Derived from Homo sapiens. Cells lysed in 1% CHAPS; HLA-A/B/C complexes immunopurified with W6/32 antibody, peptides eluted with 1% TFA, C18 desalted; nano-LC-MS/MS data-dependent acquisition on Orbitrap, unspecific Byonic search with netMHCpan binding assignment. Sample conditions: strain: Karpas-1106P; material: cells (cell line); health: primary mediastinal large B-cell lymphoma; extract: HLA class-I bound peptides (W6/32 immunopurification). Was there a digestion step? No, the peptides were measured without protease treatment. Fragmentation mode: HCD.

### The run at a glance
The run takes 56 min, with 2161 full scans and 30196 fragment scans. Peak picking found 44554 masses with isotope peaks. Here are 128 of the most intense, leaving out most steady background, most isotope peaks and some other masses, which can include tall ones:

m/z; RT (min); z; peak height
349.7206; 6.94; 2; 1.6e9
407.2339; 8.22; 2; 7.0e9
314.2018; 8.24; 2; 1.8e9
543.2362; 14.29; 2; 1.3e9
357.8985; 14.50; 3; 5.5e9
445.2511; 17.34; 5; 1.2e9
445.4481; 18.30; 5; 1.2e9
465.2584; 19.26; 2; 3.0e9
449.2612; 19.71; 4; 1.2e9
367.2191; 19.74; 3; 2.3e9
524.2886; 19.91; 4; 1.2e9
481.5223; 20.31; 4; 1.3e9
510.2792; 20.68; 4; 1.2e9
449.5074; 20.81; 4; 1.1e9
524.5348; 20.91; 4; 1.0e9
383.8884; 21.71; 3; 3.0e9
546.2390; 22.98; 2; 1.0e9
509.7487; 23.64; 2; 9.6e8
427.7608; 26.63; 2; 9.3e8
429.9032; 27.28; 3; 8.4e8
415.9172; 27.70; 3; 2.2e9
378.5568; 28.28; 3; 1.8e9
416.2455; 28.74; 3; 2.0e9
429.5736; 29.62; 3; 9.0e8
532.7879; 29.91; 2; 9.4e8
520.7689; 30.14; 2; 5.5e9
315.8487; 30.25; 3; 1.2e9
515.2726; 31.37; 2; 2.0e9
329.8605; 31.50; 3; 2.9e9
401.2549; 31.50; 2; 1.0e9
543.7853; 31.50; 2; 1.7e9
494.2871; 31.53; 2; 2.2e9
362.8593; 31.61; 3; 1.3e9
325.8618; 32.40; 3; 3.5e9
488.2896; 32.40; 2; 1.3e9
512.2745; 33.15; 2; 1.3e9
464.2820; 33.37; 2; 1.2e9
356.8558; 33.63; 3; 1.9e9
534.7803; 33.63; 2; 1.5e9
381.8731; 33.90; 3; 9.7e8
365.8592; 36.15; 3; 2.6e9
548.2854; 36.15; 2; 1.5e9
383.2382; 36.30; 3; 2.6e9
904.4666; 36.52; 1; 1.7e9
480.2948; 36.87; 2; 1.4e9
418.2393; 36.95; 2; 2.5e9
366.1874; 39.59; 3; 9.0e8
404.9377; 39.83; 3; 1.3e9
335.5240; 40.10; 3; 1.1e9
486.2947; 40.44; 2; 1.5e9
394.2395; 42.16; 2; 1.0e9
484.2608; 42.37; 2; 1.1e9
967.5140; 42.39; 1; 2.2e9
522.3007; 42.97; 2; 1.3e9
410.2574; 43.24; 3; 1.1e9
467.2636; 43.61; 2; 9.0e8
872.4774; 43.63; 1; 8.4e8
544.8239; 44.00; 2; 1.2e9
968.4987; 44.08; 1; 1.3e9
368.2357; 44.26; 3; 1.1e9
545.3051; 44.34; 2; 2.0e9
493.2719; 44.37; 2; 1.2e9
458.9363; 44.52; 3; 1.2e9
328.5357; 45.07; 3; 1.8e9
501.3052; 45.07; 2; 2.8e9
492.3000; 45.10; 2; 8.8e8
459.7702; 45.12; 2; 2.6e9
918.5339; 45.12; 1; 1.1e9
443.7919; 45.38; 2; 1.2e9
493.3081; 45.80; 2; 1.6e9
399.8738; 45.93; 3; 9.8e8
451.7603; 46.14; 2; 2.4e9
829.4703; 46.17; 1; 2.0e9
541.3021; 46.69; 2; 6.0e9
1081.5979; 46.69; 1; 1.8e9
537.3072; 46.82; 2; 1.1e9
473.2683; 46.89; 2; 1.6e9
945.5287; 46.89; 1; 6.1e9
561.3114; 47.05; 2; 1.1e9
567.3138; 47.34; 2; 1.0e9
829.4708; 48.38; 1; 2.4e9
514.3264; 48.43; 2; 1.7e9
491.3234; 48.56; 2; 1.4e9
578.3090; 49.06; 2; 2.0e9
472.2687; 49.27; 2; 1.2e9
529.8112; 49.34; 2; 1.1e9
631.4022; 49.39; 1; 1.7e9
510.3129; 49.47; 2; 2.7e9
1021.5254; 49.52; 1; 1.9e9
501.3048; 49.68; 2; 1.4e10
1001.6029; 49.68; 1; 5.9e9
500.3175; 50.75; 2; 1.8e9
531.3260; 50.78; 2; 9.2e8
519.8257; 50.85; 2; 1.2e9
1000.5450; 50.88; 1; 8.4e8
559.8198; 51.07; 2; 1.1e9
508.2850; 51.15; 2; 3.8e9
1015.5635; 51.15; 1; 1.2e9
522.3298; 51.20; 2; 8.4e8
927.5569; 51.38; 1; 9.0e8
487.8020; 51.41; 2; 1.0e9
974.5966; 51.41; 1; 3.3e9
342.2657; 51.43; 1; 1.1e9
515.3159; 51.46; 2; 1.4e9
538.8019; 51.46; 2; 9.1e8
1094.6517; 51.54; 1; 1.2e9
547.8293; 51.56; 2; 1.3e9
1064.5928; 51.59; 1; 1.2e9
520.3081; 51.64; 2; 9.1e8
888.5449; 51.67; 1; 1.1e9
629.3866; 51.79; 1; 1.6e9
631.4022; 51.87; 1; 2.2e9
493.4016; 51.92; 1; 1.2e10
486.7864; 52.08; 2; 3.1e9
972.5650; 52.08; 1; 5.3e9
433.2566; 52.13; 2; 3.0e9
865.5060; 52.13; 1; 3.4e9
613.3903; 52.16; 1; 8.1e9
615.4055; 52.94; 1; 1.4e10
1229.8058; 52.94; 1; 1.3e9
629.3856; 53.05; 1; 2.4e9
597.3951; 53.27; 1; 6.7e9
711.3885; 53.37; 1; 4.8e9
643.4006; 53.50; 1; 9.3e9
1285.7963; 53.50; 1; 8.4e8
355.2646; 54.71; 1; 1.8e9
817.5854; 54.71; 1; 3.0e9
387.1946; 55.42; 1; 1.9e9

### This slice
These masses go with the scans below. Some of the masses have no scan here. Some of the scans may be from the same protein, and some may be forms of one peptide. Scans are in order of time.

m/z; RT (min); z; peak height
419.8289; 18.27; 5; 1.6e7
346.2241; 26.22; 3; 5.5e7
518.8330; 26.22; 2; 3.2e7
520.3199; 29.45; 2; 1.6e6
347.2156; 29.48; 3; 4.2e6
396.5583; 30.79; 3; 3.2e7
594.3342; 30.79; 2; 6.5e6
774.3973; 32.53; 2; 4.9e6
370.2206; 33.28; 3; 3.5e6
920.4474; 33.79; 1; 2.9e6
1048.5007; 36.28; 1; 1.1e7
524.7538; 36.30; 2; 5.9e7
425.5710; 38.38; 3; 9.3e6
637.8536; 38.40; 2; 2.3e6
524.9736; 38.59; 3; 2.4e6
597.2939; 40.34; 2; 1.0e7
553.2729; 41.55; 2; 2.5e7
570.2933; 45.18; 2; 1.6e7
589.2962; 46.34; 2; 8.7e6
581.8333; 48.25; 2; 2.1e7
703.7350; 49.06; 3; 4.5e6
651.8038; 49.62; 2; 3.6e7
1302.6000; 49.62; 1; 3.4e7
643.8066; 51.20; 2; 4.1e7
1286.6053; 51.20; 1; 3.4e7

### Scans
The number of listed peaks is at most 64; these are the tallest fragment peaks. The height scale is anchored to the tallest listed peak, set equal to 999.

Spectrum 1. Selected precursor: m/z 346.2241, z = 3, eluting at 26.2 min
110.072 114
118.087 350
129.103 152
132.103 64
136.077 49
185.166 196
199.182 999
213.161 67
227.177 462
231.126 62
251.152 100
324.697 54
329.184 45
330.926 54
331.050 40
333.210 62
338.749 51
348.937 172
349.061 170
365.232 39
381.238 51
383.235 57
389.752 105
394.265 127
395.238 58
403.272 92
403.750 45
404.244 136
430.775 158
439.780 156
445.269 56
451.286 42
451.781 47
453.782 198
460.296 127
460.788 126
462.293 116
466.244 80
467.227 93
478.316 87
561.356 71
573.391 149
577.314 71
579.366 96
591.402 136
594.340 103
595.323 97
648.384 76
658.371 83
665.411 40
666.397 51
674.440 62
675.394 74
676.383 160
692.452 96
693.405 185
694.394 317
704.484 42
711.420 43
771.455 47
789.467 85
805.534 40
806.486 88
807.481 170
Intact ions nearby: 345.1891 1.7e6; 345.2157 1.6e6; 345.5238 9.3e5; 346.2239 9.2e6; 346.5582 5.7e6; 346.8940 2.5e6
Top candidate: ILVKHLTNV
P(correct): 99%
Protein: Rho GTPase-activating protein 10 (ARHGAP10, A1A4S6)
Annotated peaks:
199.182	a2
227.177	b2
118.087	y1
694.394	y6-NH3
453.782	y8-NH3++
185.166	internal LV-CO
693.405	y6-H2O
573.391	b5-H2O
591.402	b5
460.296	b8++
394.265	b7-H2O++
462.293	y8++
110.072	immonium H
251.152	internal HL
403.272	b7++
478.316	internal LVKH
466.244	internal HLTN
213.161	internal LV
451.781	b8-NH3++
329.184	internal LTN
711.420	y6
451.286	b8-H2O++
704.484	b6
805.534	b7
365.232	internal VKH

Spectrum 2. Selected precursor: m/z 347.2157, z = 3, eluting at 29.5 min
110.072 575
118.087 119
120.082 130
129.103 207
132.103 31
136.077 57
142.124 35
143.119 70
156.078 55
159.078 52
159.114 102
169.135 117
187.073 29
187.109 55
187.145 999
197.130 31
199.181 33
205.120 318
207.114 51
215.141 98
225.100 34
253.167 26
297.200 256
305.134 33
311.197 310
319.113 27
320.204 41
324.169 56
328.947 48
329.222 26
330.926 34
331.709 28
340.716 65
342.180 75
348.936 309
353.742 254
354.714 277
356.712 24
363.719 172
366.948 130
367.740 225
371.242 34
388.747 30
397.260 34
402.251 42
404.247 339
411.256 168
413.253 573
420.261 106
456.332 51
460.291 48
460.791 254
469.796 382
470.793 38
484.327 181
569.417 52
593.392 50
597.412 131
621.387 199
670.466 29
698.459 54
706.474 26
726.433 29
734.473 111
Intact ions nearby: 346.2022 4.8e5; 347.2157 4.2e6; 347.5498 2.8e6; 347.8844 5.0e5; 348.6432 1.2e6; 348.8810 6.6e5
Top candidate: TLLRTIHSV
P(correct): 99%
Protein: Polypeptide N-acetylgalactosaminyltransferase 4 (GALNT4, Q8N4A0)
Annotated peaks:
187.145	a2
110.072	immonium H
413.253	y7++
469.796	y8++
404.247	y7-H2O++
205.120	y2
460.791	y8-H2O++
484.327	b4
118.087	y1
215.141	b2
342.180	y3
324.169	y3-H2O
187.109	y2-H2O
698.459	b6
456.332	a4
225.100	internal HS
371.242	internal LRT
197.130	b2-H2O
670.466	a6
356.712	y6++

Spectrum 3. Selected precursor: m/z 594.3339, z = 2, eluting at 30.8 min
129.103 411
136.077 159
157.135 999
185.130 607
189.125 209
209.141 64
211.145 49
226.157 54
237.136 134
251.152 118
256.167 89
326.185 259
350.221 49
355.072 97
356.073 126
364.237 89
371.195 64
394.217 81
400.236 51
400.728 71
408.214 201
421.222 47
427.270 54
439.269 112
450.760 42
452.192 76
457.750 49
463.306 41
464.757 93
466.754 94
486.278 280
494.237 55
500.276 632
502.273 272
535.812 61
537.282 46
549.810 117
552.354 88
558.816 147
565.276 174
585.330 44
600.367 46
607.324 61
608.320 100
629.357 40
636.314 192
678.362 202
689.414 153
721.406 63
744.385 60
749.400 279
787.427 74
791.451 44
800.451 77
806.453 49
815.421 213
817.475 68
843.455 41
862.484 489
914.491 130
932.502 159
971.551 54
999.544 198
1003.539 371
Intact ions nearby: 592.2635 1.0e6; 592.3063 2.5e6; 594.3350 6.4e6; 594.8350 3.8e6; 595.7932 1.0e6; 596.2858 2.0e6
Top candidate: ALADQHIIHVA
P(correct): 99%
Protein: Probable E3 ubiquitin-protein ligase HERC3 (HERC3, Q15034)
Annotated peaks:
157.135	a2
500.276	b9++
185.130	b2
862.484	b8
1003.539	y9
749.400	b7
502.273	y9++
326.185	y3
189.125	y2
999.544	b9
636.314	b6
932.502	y8
689.414	y6
558.816	y10++
237.136	internal HV
914.491	y8-H2O
251.152	internal HI
549.810	b10++
439.269	y4
608.320	a6
466.754	y8++
364.237	internal HII
256.167	b3
552.354	y5
800.451	y7-NH3
452.192	internal ADQH
400.728	y7-NH3++
817.475	y7
209.141	internal HV-CO
371.195	b4
721.406	a7
494.237	internal DQHI
971.551	a9
457.750	y8-H2O++
350.221	internal IHV
585.330	p-H2O++
463.306	internal IIHV

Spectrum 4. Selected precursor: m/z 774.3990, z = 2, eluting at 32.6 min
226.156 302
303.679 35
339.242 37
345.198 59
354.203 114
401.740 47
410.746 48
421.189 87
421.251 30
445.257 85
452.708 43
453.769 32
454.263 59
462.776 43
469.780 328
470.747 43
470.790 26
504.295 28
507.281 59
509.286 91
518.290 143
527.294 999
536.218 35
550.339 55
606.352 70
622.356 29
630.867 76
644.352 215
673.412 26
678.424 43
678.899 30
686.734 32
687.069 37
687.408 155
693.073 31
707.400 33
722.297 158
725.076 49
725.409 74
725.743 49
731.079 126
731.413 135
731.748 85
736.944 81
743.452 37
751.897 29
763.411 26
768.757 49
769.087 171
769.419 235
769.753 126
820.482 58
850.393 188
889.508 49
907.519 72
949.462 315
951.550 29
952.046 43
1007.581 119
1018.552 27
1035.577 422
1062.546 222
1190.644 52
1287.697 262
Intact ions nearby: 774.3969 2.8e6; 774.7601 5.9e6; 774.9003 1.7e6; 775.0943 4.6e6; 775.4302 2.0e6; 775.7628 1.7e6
Top candidate: unassigned

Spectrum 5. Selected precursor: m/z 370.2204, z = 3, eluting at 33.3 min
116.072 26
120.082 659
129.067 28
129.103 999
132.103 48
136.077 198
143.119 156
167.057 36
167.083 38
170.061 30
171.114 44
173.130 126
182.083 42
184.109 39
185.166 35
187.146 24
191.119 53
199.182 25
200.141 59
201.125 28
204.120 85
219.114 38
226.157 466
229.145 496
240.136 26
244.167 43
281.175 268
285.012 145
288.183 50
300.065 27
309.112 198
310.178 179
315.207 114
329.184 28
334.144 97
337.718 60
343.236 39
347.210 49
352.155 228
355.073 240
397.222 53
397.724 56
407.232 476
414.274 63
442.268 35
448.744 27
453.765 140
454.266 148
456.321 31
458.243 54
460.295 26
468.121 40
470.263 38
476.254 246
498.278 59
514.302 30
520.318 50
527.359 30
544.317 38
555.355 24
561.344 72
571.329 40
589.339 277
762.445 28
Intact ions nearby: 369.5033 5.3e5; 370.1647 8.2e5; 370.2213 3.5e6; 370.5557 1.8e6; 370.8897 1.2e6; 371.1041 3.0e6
Top candidate: FAKEILPKY
P(correct): 99%
Protein: Heat shock factor protein 2 (HSF2, Q03933)
Annotated peaks:
120.082	immonium F
407.232	y3
589.339	b5
476.254	b4
136.077	immonium Y
310.178	y2
204.120	y3++
561.344	a5
458.243	b4-H2O
191.119	a2
520.318	y4
347.210	b3
182.083	y1
571.329	b5-H2O
219.114	b2
442.268	internal AKEI
329.184	internal AKE
762.445	y6

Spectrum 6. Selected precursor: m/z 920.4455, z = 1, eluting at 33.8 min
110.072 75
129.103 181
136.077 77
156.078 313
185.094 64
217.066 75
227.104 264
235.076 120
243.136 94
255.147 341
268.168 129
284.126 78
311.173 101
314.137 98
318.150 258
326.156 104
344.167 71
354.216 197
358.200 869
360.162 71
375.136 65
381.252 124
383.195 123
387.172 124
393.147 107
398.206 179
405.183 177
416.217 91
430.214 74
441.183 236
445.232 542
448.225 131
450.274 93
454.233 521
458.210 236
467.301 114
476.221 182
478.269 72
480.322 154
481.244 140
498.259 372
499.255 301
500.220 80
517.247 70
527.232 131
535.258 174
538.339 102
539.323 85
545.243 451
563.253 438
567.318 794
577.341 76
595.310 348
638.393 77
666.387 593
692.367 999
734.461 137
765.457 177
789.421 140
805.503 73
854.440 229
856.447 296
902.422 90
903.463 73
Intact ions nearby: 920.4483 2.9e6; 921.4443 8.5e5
Top candidate: GLM(+15.99)SASPEL
P(correct): 99%
Protein: 4'-phosphopantetheine phosphatase (PANK4, Q9NVE7)
Annotated peaks:
358.200	y3
445.232	y4
545.243	b6-H2O
563.253	b6
498.259	y5-H2O
499.255	b6-CH4SO
856.447	p-CH4SO
318.150	b3
458.210	b5-H2O
476.221	b5
405.183	b4
535.258	a6
448.225	a5
387.172	b4-H2O
393.147	internal M(+15.99)SAS
314.137	internal SPE
243.136	y2-H2O

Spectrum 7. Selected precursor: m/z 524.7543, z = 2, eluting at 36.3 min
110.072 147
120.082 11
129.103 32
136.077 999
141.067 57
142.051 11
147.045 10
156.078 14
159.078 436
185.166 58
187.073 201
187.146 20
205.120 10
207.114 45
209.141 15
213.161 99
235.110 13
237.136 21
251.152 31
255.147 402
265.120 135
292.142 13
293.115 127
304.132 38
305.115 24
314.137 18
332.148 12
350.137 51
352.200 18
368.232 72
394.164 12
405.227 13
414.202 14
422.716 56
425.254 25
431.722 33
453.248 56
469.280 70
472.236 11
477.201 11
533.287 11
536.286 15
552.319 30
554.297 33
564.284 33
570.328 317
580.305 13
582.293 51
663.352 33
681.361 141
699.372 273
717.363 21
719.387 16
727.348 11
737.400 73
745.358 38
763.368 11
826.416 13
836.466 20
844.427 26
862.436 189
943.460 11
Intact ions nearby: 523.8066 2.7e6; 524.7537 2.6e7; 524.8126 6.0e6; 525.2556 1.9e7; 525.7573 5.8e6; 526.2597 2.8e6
Top candidate: DAYETTLHV
P(correct): 99%
Protein: Integrin alpha-4 (ITGA4, P13612)
Annotated peaks:
136.077	immonium Y
159.078	a2
255.147	y2
570.328	y5
699.372	y6
187.073	b2
862.436	y7
110.072	immonium H
681.361	y6-H2O
265.120	internal YE-CO
293.115	internal YE
368.232	y3
469.280	y4
453.248	internal TTLH
422.716	y7-H2O++
350.137	b3
207.114	internal AY-CO
431.722	y7++
251.152	internal LH
552.319	y5-H2O
844.427	y7-H2O
237.136	y2-H2O
314.137	internal ETT-H2O
352.200	internal TLH
235.110	internal AY
332.148	internal ETT
394.164	internal YET

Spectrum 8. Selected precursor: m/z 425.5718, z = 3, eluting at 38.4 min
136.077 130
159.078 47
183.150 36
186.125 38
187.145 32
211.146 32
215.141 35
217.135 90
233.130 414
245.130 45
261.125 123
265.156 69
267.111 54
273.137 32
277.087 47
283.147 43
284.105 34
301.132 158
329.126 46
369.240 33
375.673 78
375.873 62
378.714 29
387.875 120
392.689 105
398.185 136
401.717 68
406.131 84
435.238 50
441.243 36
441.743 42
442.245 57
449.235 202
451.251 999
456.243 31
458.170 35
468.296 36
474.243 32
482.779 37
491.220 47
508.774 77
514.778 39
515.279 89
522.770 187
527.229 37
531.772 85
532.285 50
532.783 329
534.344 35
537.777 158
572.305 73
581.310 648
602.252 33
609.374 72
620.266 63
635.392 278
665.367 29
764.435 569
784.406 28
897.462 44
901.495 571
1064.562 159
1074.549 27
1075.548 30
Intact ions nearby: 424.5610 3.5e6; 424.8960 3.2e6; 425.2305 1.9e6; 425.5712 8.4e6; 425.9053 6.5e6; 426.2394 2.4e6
Top candidate: LPYHETRIFV
P(correct): 99%
Protein: HEAT repeat-containing protein 1 (HEATR1, Q9H583)
Annotated peaks:
451.251	y7++
581.310	y9++
901.495	y7
764.435	y6
233.130	internal PY-CO
532.783	y8++
635.392	y5
449.235	b7++
1064.562	y8
301.132	internal YH
398.185	internal PYH
136.077	immonium Y
261.125	internal PY
387.875	y9+++
572.305	y9-H2O++
265.156	y2
442.245	y7-H2O++
267.111	internal HE
897.462	b7
527.229	internal PYHE
183.150	a2
534.344	y4
211.146	b2
273.137	internal YH-CO

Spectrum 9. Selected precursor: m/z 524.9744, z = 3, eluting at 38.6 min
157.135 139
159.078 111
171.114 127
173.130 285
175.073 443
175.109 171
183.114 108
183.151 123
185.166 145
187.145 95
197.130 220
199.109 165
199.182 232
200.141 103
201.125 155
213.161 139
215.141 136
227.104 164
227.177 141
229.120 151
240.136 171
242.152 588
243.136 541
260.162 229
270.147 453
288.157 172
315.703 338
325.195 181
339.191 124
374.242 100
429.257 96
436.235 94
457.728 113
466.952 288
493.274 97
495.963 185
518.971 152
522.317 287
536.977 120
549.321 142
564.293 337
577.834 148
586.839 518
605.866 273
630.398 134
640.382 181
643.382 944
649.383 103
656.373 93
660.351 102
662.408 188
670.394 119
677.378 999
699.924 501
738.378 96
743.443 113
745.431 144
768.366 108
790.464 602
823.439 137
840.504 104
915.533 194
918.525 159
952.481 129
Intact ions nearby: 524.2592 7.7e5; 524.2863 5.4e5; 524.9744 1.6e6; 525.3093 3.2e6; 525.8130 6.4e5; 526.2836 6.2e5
Top candidate: SSLLEKGLDGAKKAVG
P(correct): 99%
Protein: Dermcidin (DCD, P81605), a common contaminant
Annotated peaks:
643.382	y13++
586.839	y12++
699.924	y14++
270.147	b3-H2O
175.073	b2
315.703	y7++
466.952	y14+++
522.317	y11++
260.162	a3
915.533	y10
495.963	y15+++
288.157	b3
175.109	y2
518.971	p-H2O+++
577.834	y12-H2O++
745.431	y8
630.398	y7
743.443	y15++
840.504	y9-H2O
374.242	y4
429.257	y13+++

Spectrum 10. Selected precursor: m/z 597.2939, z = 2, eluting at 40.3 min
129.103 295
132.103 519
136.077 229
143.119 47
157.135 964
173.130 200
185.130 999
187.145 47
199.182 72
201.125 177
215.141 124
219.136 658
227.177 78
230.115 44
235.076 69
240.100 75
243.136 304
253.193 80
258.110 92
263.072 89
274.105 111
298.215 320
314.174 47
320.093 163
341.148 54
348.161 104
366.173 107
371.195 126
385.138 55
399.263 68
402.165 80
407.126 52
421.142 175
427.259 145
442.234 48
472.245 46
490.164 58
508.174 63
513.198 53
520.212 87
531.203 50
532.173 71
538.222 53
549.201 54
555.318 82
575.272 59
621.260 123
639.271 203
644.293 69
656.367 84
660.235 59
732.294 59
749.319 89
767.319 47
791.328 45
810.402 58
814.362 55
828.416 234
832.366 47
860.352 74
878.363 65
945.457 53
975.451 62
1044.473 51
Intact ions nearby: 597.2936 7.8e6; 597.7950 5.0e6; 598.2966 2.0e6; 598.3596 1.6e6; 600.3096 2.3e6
Top candidate: ALLEQTGDM(+15.99)SL
P(correct): 99%
Protein: Centromere protein F (CENPF, P49454)
Annotated peaks:
185.130	b2
157.135	a2
219.136	y2
132.103	y1
298.215	b3
243.136	internal LE
828.416	b8
639.271	y6
201.125	y2-H2O
421.142	internal TGDM(+15.99)
320.093	internal GDM(+15.99)
427.259	b4
371.195	internal LEQ
215.141	internal LE-CO
621.260	y6-H2O
274.105	internal TGD
366.173	y3
348.161	y3-H2O
258.110	internal EQ
749.319	y7-H2O
263.072	internal DM(+15.99)
520.212	y5-H2O
656.367	b6
555.318	b5
402.165	internal QTGD
227.177	internal LL
240.100	internal EQ-H2O
199.182	internal LL-CO
235.076	internal M(+15.99)S
399.263	a4
878.363	y8-H2O
975.451	b9
575.272	y6-CH4SO
810.402	b8-H2O
538.222	y5
945.457	y9-CH4SO
407.126	internal GDM(+15.99)S
1044.473	b10-H2O
472.245	internal LEQT
230.115	internal QT

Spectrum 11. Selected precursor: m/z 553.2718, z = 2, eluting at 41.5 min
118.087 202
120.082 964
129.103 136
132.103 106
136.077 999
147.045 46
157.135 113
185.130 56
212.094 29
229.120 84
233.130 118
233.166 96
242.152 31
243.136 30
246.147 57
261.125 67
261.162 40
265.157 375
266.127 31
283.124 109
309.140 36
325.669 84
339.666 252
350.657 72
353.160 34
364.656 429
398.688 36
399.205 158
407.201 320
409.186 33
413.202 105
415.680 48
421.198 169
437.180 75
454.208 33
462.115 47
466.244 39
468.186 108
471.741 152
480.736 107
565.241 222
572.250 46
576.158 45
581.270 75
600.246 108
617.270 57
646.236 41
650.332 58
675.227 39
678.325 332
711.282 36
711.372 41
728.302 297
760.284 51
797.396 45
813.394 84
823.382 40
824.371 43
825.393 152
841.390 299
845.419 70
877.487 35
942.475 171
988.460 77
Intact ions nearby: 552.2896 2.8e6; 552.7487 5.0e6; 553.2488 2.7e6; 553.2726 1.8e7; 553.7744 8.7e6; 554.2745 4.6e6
Top candidate: YPDSHQLFV
P(correct): 99%
Protein: Ras GTPase-activating protein-binding protein 2 (G3BP2, Q9UN86)
Annotated peaks:
136.077	immonium Y
120.082	immonium F
364.656	b6++
265.157	y2
678.325	internal PDSHQL
841.390	b7
728.302	b6
565.241	internal PDSHQ
118.087	y1
942.475	y8
421.198	b7++
471.741	y8++
233.130	a2
468.186	internal DSHQ
600.246	b5
233.166	internal LF-CO
813.394	a7
988.460	b8
437.180	internal PDSH
845.419	y7
261.125	b2
572.250	a5
823.382	b7-H2O
261.162	internal LF
466.244	internal SHQL
711.282	b6-NH3
353.160	internal SHQ
266.127	internal HQ
242.152	internal QL

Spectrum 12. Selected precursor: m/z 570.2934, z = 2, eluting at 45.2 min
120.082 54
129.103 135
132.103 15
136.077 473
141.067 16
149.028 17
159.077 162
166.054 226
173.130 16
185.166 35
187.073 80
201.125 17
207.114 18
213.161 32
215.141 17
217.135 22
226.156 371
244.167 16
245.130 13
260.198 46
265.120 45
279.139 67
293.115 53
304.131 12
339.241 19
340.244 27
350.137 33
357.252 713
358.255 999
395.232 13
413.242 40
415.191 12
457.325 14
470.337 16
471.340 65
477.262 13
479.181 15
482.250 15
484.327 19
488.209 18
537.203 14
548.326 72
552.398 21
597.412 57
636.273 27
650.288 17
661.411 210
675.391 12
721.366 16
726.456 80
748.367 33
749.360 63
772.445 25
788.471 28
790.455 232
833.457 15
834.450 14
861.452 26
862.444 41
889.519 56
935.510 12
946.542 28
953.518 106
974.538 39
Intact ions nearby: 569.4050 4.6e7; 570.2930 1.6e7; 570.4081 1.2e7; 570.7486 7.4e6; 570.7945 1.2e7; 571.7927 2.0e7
Top candidate: DAYEIRLLM(+15.99)
P(correct): 99%
Protein: Peroxisomal membrane protein 11B (PEX11B, O96011)
Annotated peaks:
136.077	immonium Y
790.455	y6
166.054	y1
661.411	y5
159.077	a2
953.518	y7
187.073	b2
726.456	y6-CH4SO
548.326	y4
279.139	y2
597.412	y5-CH4SO
889.519	y7-CH4SO
974.538	b8
350.137	b3
748.367	b6
946.542	a8
861.452	b7
772.445	y6-H2O
484.327	y4-CH4SO
215.141	y2-CH4SO
479.181	b4
833.457	a7
477.262	y7++
935.510	y7-H2O

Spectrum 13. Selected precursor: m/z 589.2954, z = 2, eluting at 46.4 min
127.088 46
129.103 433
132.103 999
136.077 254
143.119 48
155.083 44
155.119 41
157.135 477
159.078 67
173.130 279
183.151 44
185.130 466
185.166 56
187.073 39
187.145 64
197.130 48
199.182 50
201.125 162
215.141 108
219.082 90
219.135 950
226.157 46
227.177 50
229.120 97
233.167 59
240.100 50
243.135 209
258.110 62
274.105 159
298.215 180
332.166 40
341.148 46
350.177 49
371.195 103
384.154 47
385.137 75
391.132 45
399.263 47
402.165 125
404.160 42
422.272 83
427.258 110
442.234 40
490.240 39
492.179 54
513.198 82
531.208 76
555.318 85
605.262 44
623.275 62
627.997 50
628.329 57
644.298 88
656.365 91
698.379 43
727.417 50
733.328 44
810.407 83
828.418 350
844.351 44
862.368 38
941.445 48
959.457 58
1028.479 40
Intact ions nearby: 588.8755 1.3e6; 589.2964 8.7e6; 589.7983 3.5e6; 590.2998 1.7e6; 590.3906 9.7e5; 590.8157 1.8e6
Relative to scan 10, the neutral mass is about 16.00 Da lighter. The peaks in common include scan 10's b2, b3, b4, b5, b6, b8, y1 and y2. Moved by the same mass: that scan's b9 to 959.457, y3 to 350.177, y6 to 623.275.
Top candidate: ALLEQTGDMSL
P(correct): 99%
Protein: Centromere protein F (CENPF, P49454)
Annotated peaks:
132.103	y1
219.135	y2
157.135	a2
185.130	b2
828.418	b8
243.135	internal LE
298.215	b3
201.125	y2-H2O
274.105	internal TGD
402.165	internal QTGD
427.258	b4
215.141	internal LE-CO
371.195	internal LEQ
656.365	b6
219.082	internal MS
555.318	b5
810.407	b8-H2O
159.078	internal TG
623.275	y6
258.110	internal EQ
959.457	b9
240.100	internal EQ-H2O
227.177	internal LL
199.182	internal LL-CO
350.177	y3
941.445	b9-H2O
399.263	a4
391.132	internal GDMS
605.262	y6-H2O
733.328	y7-H2O
1028.479	b10-H2O
332.166	y3-H2O
862.368	y8-H2O

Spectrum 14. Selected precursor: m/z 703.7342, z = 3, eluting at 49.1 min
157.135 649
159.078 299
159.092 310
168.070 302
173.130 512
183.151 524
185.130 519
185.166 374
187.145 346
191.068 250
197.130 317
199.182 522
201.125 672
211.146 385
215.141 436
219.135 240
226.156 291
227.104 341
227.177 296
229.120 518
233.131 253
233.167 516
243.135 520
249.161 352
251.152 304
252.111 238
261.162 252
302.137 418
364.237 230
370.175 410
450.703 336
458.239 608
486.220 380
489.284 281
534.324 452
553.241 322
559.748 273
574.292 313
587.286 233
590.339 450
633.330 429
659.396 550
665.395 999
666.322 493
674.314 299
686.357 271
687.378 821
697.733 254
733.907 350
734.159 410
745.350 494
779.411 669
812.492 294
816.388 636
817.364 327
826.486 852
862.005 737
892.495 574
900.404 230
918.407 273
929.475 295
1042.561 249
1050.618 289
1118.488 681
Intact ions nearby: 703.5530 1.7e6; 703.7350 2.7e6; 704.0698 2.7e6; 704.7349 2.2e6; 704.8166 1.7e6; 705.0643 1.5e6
Top candidate: SAALLRRGLELLAASEAPRD
P(correct): 90%
Protein: Active regulator of SIRT1 (RPS19BP1, Q86WX3)
Annotated peaks:
826.486	b16++
862.005	b17++
816.388	y8
458.239	y4
745.350	y7
534.324	b10++
370.175	y3-NH3
674.314	y6
159.078	b2
929.475	y9
1050.618	b10-NH3
697.733	p-H2O+++
1042.561	y10
587.286	y5

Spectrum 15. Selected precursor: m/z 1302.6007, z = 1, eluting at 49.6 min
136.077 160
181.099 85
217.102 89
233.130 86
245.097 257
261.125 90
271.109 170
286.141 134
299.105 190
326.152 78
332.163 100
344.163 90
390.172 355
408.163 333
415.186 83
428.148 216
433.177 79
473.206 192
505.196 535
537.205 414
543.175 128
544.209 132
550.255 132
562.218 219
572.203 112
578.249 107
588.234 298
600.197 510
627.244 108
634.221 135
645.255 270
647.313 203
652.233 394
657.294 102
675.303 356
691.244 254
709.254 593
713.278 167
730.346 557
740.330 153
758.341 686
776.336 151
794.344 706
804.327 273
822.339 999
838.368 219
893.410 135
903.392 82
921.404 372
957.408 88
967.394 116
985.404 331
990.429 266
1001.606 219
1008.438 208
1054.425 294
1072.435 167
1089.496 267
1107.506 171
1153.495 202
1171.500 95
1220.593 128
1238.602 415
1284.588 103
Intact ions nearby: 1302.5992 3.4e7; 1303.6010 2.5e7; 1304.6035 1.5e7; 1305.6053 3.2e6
Top candidate: M(+15.99)PYEDGIYSVI
P(correct): 99%
Protein: Lymphocyte antigen 75 (LY75, O60449)
Annotated peaks:
822.339	b7
794.344	a7
758.341	b7-CH4SO
709.254	b6
505.196	internal PYED
1238.602	p-CH4SO
537.205	b4
652.233	b5
921.404	b8-CH4SO
675.303	internal PYEDGI
390.172	internal PYE
408.163	b3
985.404	b8
588.234	b5-CH4SO
1054.425	b9-H2O
804.327	b7-H2O
645.255	b6-CH4SO
245.097	b2
691.244	b6-H2O
562.218	internal PYEDG
1008.438	b9-CH4SO
1153.495	b10-H2O
473.206	b4-CH4SO
1107.506	b10-CH4SO
1072.435	b9
136.077	immonium Y
634.221	b5-H2O
286.141	internal DGI
967.394	b8-H2O
1284.588	p-H2O
1171.500	b10
344.163	b3-CH4SO
217.102	a2
957.408	a8
181.099	b2-CH4SO
415.186	internal EDGI

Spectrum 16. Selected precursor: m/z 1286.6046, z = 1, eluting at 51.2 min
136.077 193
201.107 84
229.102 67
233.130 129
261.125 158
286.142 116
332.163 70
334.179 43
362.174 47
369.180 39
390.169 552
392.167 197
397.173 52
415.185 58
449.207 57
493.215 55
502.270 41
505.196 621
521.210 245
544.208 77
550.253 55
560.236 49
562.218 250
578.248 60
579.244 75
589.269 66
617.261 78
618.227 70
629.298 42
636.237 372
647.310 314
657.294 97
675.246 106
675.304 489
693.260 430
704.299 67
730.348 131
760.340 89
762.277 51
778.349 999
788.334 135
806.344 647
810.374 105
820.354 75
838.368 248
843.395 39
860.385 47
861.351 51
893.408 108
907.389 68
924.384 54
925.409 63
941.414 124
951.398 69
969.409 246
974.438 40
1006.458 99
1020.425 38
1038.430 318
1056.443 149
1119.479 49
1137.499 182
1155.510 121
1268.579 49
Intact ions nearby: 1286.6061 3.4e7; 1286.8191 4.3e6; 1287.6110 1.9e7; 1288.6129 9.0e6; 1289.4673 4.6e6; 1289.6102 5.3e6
Against scan 15, this peptide measures about 16.00 Da lighter. Shifted by that mass: scan 15's b2 to 229.102, b3 to 392.167, b4 to 521.210, b5 to 636.237, b6 to 693.260.
Top candidate: MPYEDGIYSVI
P(correct): 99%
Protein: Lymphocyte antigen 75 (LY75, O60449)
Annotated peaks:
778.349	a7
806.344	b7
505.196	internal PYED
390.169	internal PYE
675.304	internal PYEDGI
693.260	b6
636.237	b5
1038.430	b9-H2O
562.218	internal PYEDG
969.409	b8
521.210	b4
392.167	b3
136.077	immonium Y
1137.499	b10-H2O
1056.443	b9
788.334	b7-H2O
941.414	a8
1155.510	b10
286.142	internal DGI
675.246	b6-H2O
201.107	a2
618.227	b5-H2O
951.398	b8-H2O
229.102	b2
415.185	internal EDGI
449.207	internal DGIY
493.215	a4
334.179	internal GIY

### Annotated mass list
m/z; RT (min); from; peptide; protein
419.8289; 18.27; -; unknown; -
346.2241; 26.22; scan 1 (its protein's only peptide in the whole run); ILVKHLTNV; ARHGAP10 (rests on one peptide)
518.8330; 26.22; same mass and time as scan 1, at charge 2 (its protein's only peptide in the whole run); ILVKHLTNV; ARHGAP10 (rests on one peptide)
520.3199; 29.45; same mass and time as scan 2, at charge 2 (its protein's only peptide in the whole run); TLLRTIHSV; GALNT4 (rests on one peptide)
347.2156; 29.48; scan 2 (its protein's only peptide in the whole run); TLLRTIHSV; GALNT4 (rests on one peptide)
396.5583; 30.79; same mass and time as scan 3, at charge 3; ALADQHIIHVA; HERC3
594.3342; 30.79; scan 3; ALADQHIIHVA; HERC3
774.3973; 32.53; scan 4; unknown; -
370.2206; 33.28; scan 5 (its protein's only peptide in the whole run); FAKEILPKY; HSF2 (rests on one peptide)
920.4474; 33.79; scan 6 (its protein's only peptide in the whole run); GLM(+15.99)SASPEL; PANK4 (rests on one peptide)
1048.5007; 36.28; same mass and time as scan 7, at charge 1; DAYETTLHV; ITGA4
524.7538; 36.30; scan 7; DAYETTLHV; ITGA4
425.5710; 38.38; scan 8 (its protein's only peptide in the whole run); LPYHETRIFV; HEATR1 (rests on one peptide)
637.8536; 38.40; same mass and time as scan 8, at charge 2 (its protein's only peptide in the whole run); LPYHETRIFV; HEATR1 (rests on one peptide)
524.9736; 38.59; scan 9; SSLLEKGLDGAKKAVG; DCD, a contaminant
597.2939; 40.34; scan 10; ALLEQTGDM(+15.99)SL; CENPF
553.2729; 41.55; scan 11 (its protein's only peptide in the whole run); YPDSHQLFV; G3BP2 (rests on one peptide)
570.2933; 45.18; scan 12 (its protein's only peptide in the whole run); DAYEIRLLM(+15.99); PEX11B (rests on one peptide)
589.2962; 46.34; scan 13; ALLEQTGDMSL; CENPF
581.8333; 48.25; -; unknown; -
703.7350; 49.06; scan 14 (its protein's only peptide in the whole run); SAALLRRGLELLAASEAPRD; RPS19BP1 (rests on one peptide)
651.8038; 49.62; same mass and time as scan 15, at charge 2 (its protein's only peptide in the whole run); M(+15.99)PYEDGIYSVI; LY75 (rests on one peptide)
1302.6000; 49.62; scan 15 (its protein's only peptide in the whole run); M(+15.99)PYEDGIYSVI; LY75 (rests on one peptide)
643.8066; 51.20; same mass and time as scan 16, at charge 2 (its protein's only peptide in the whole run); MPYEDGIYSVI; LY75 (rests on one peptide)
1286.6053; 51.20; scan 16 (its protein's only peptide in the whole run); MPYEDGIYSVI; LY75 (rests on one peptide)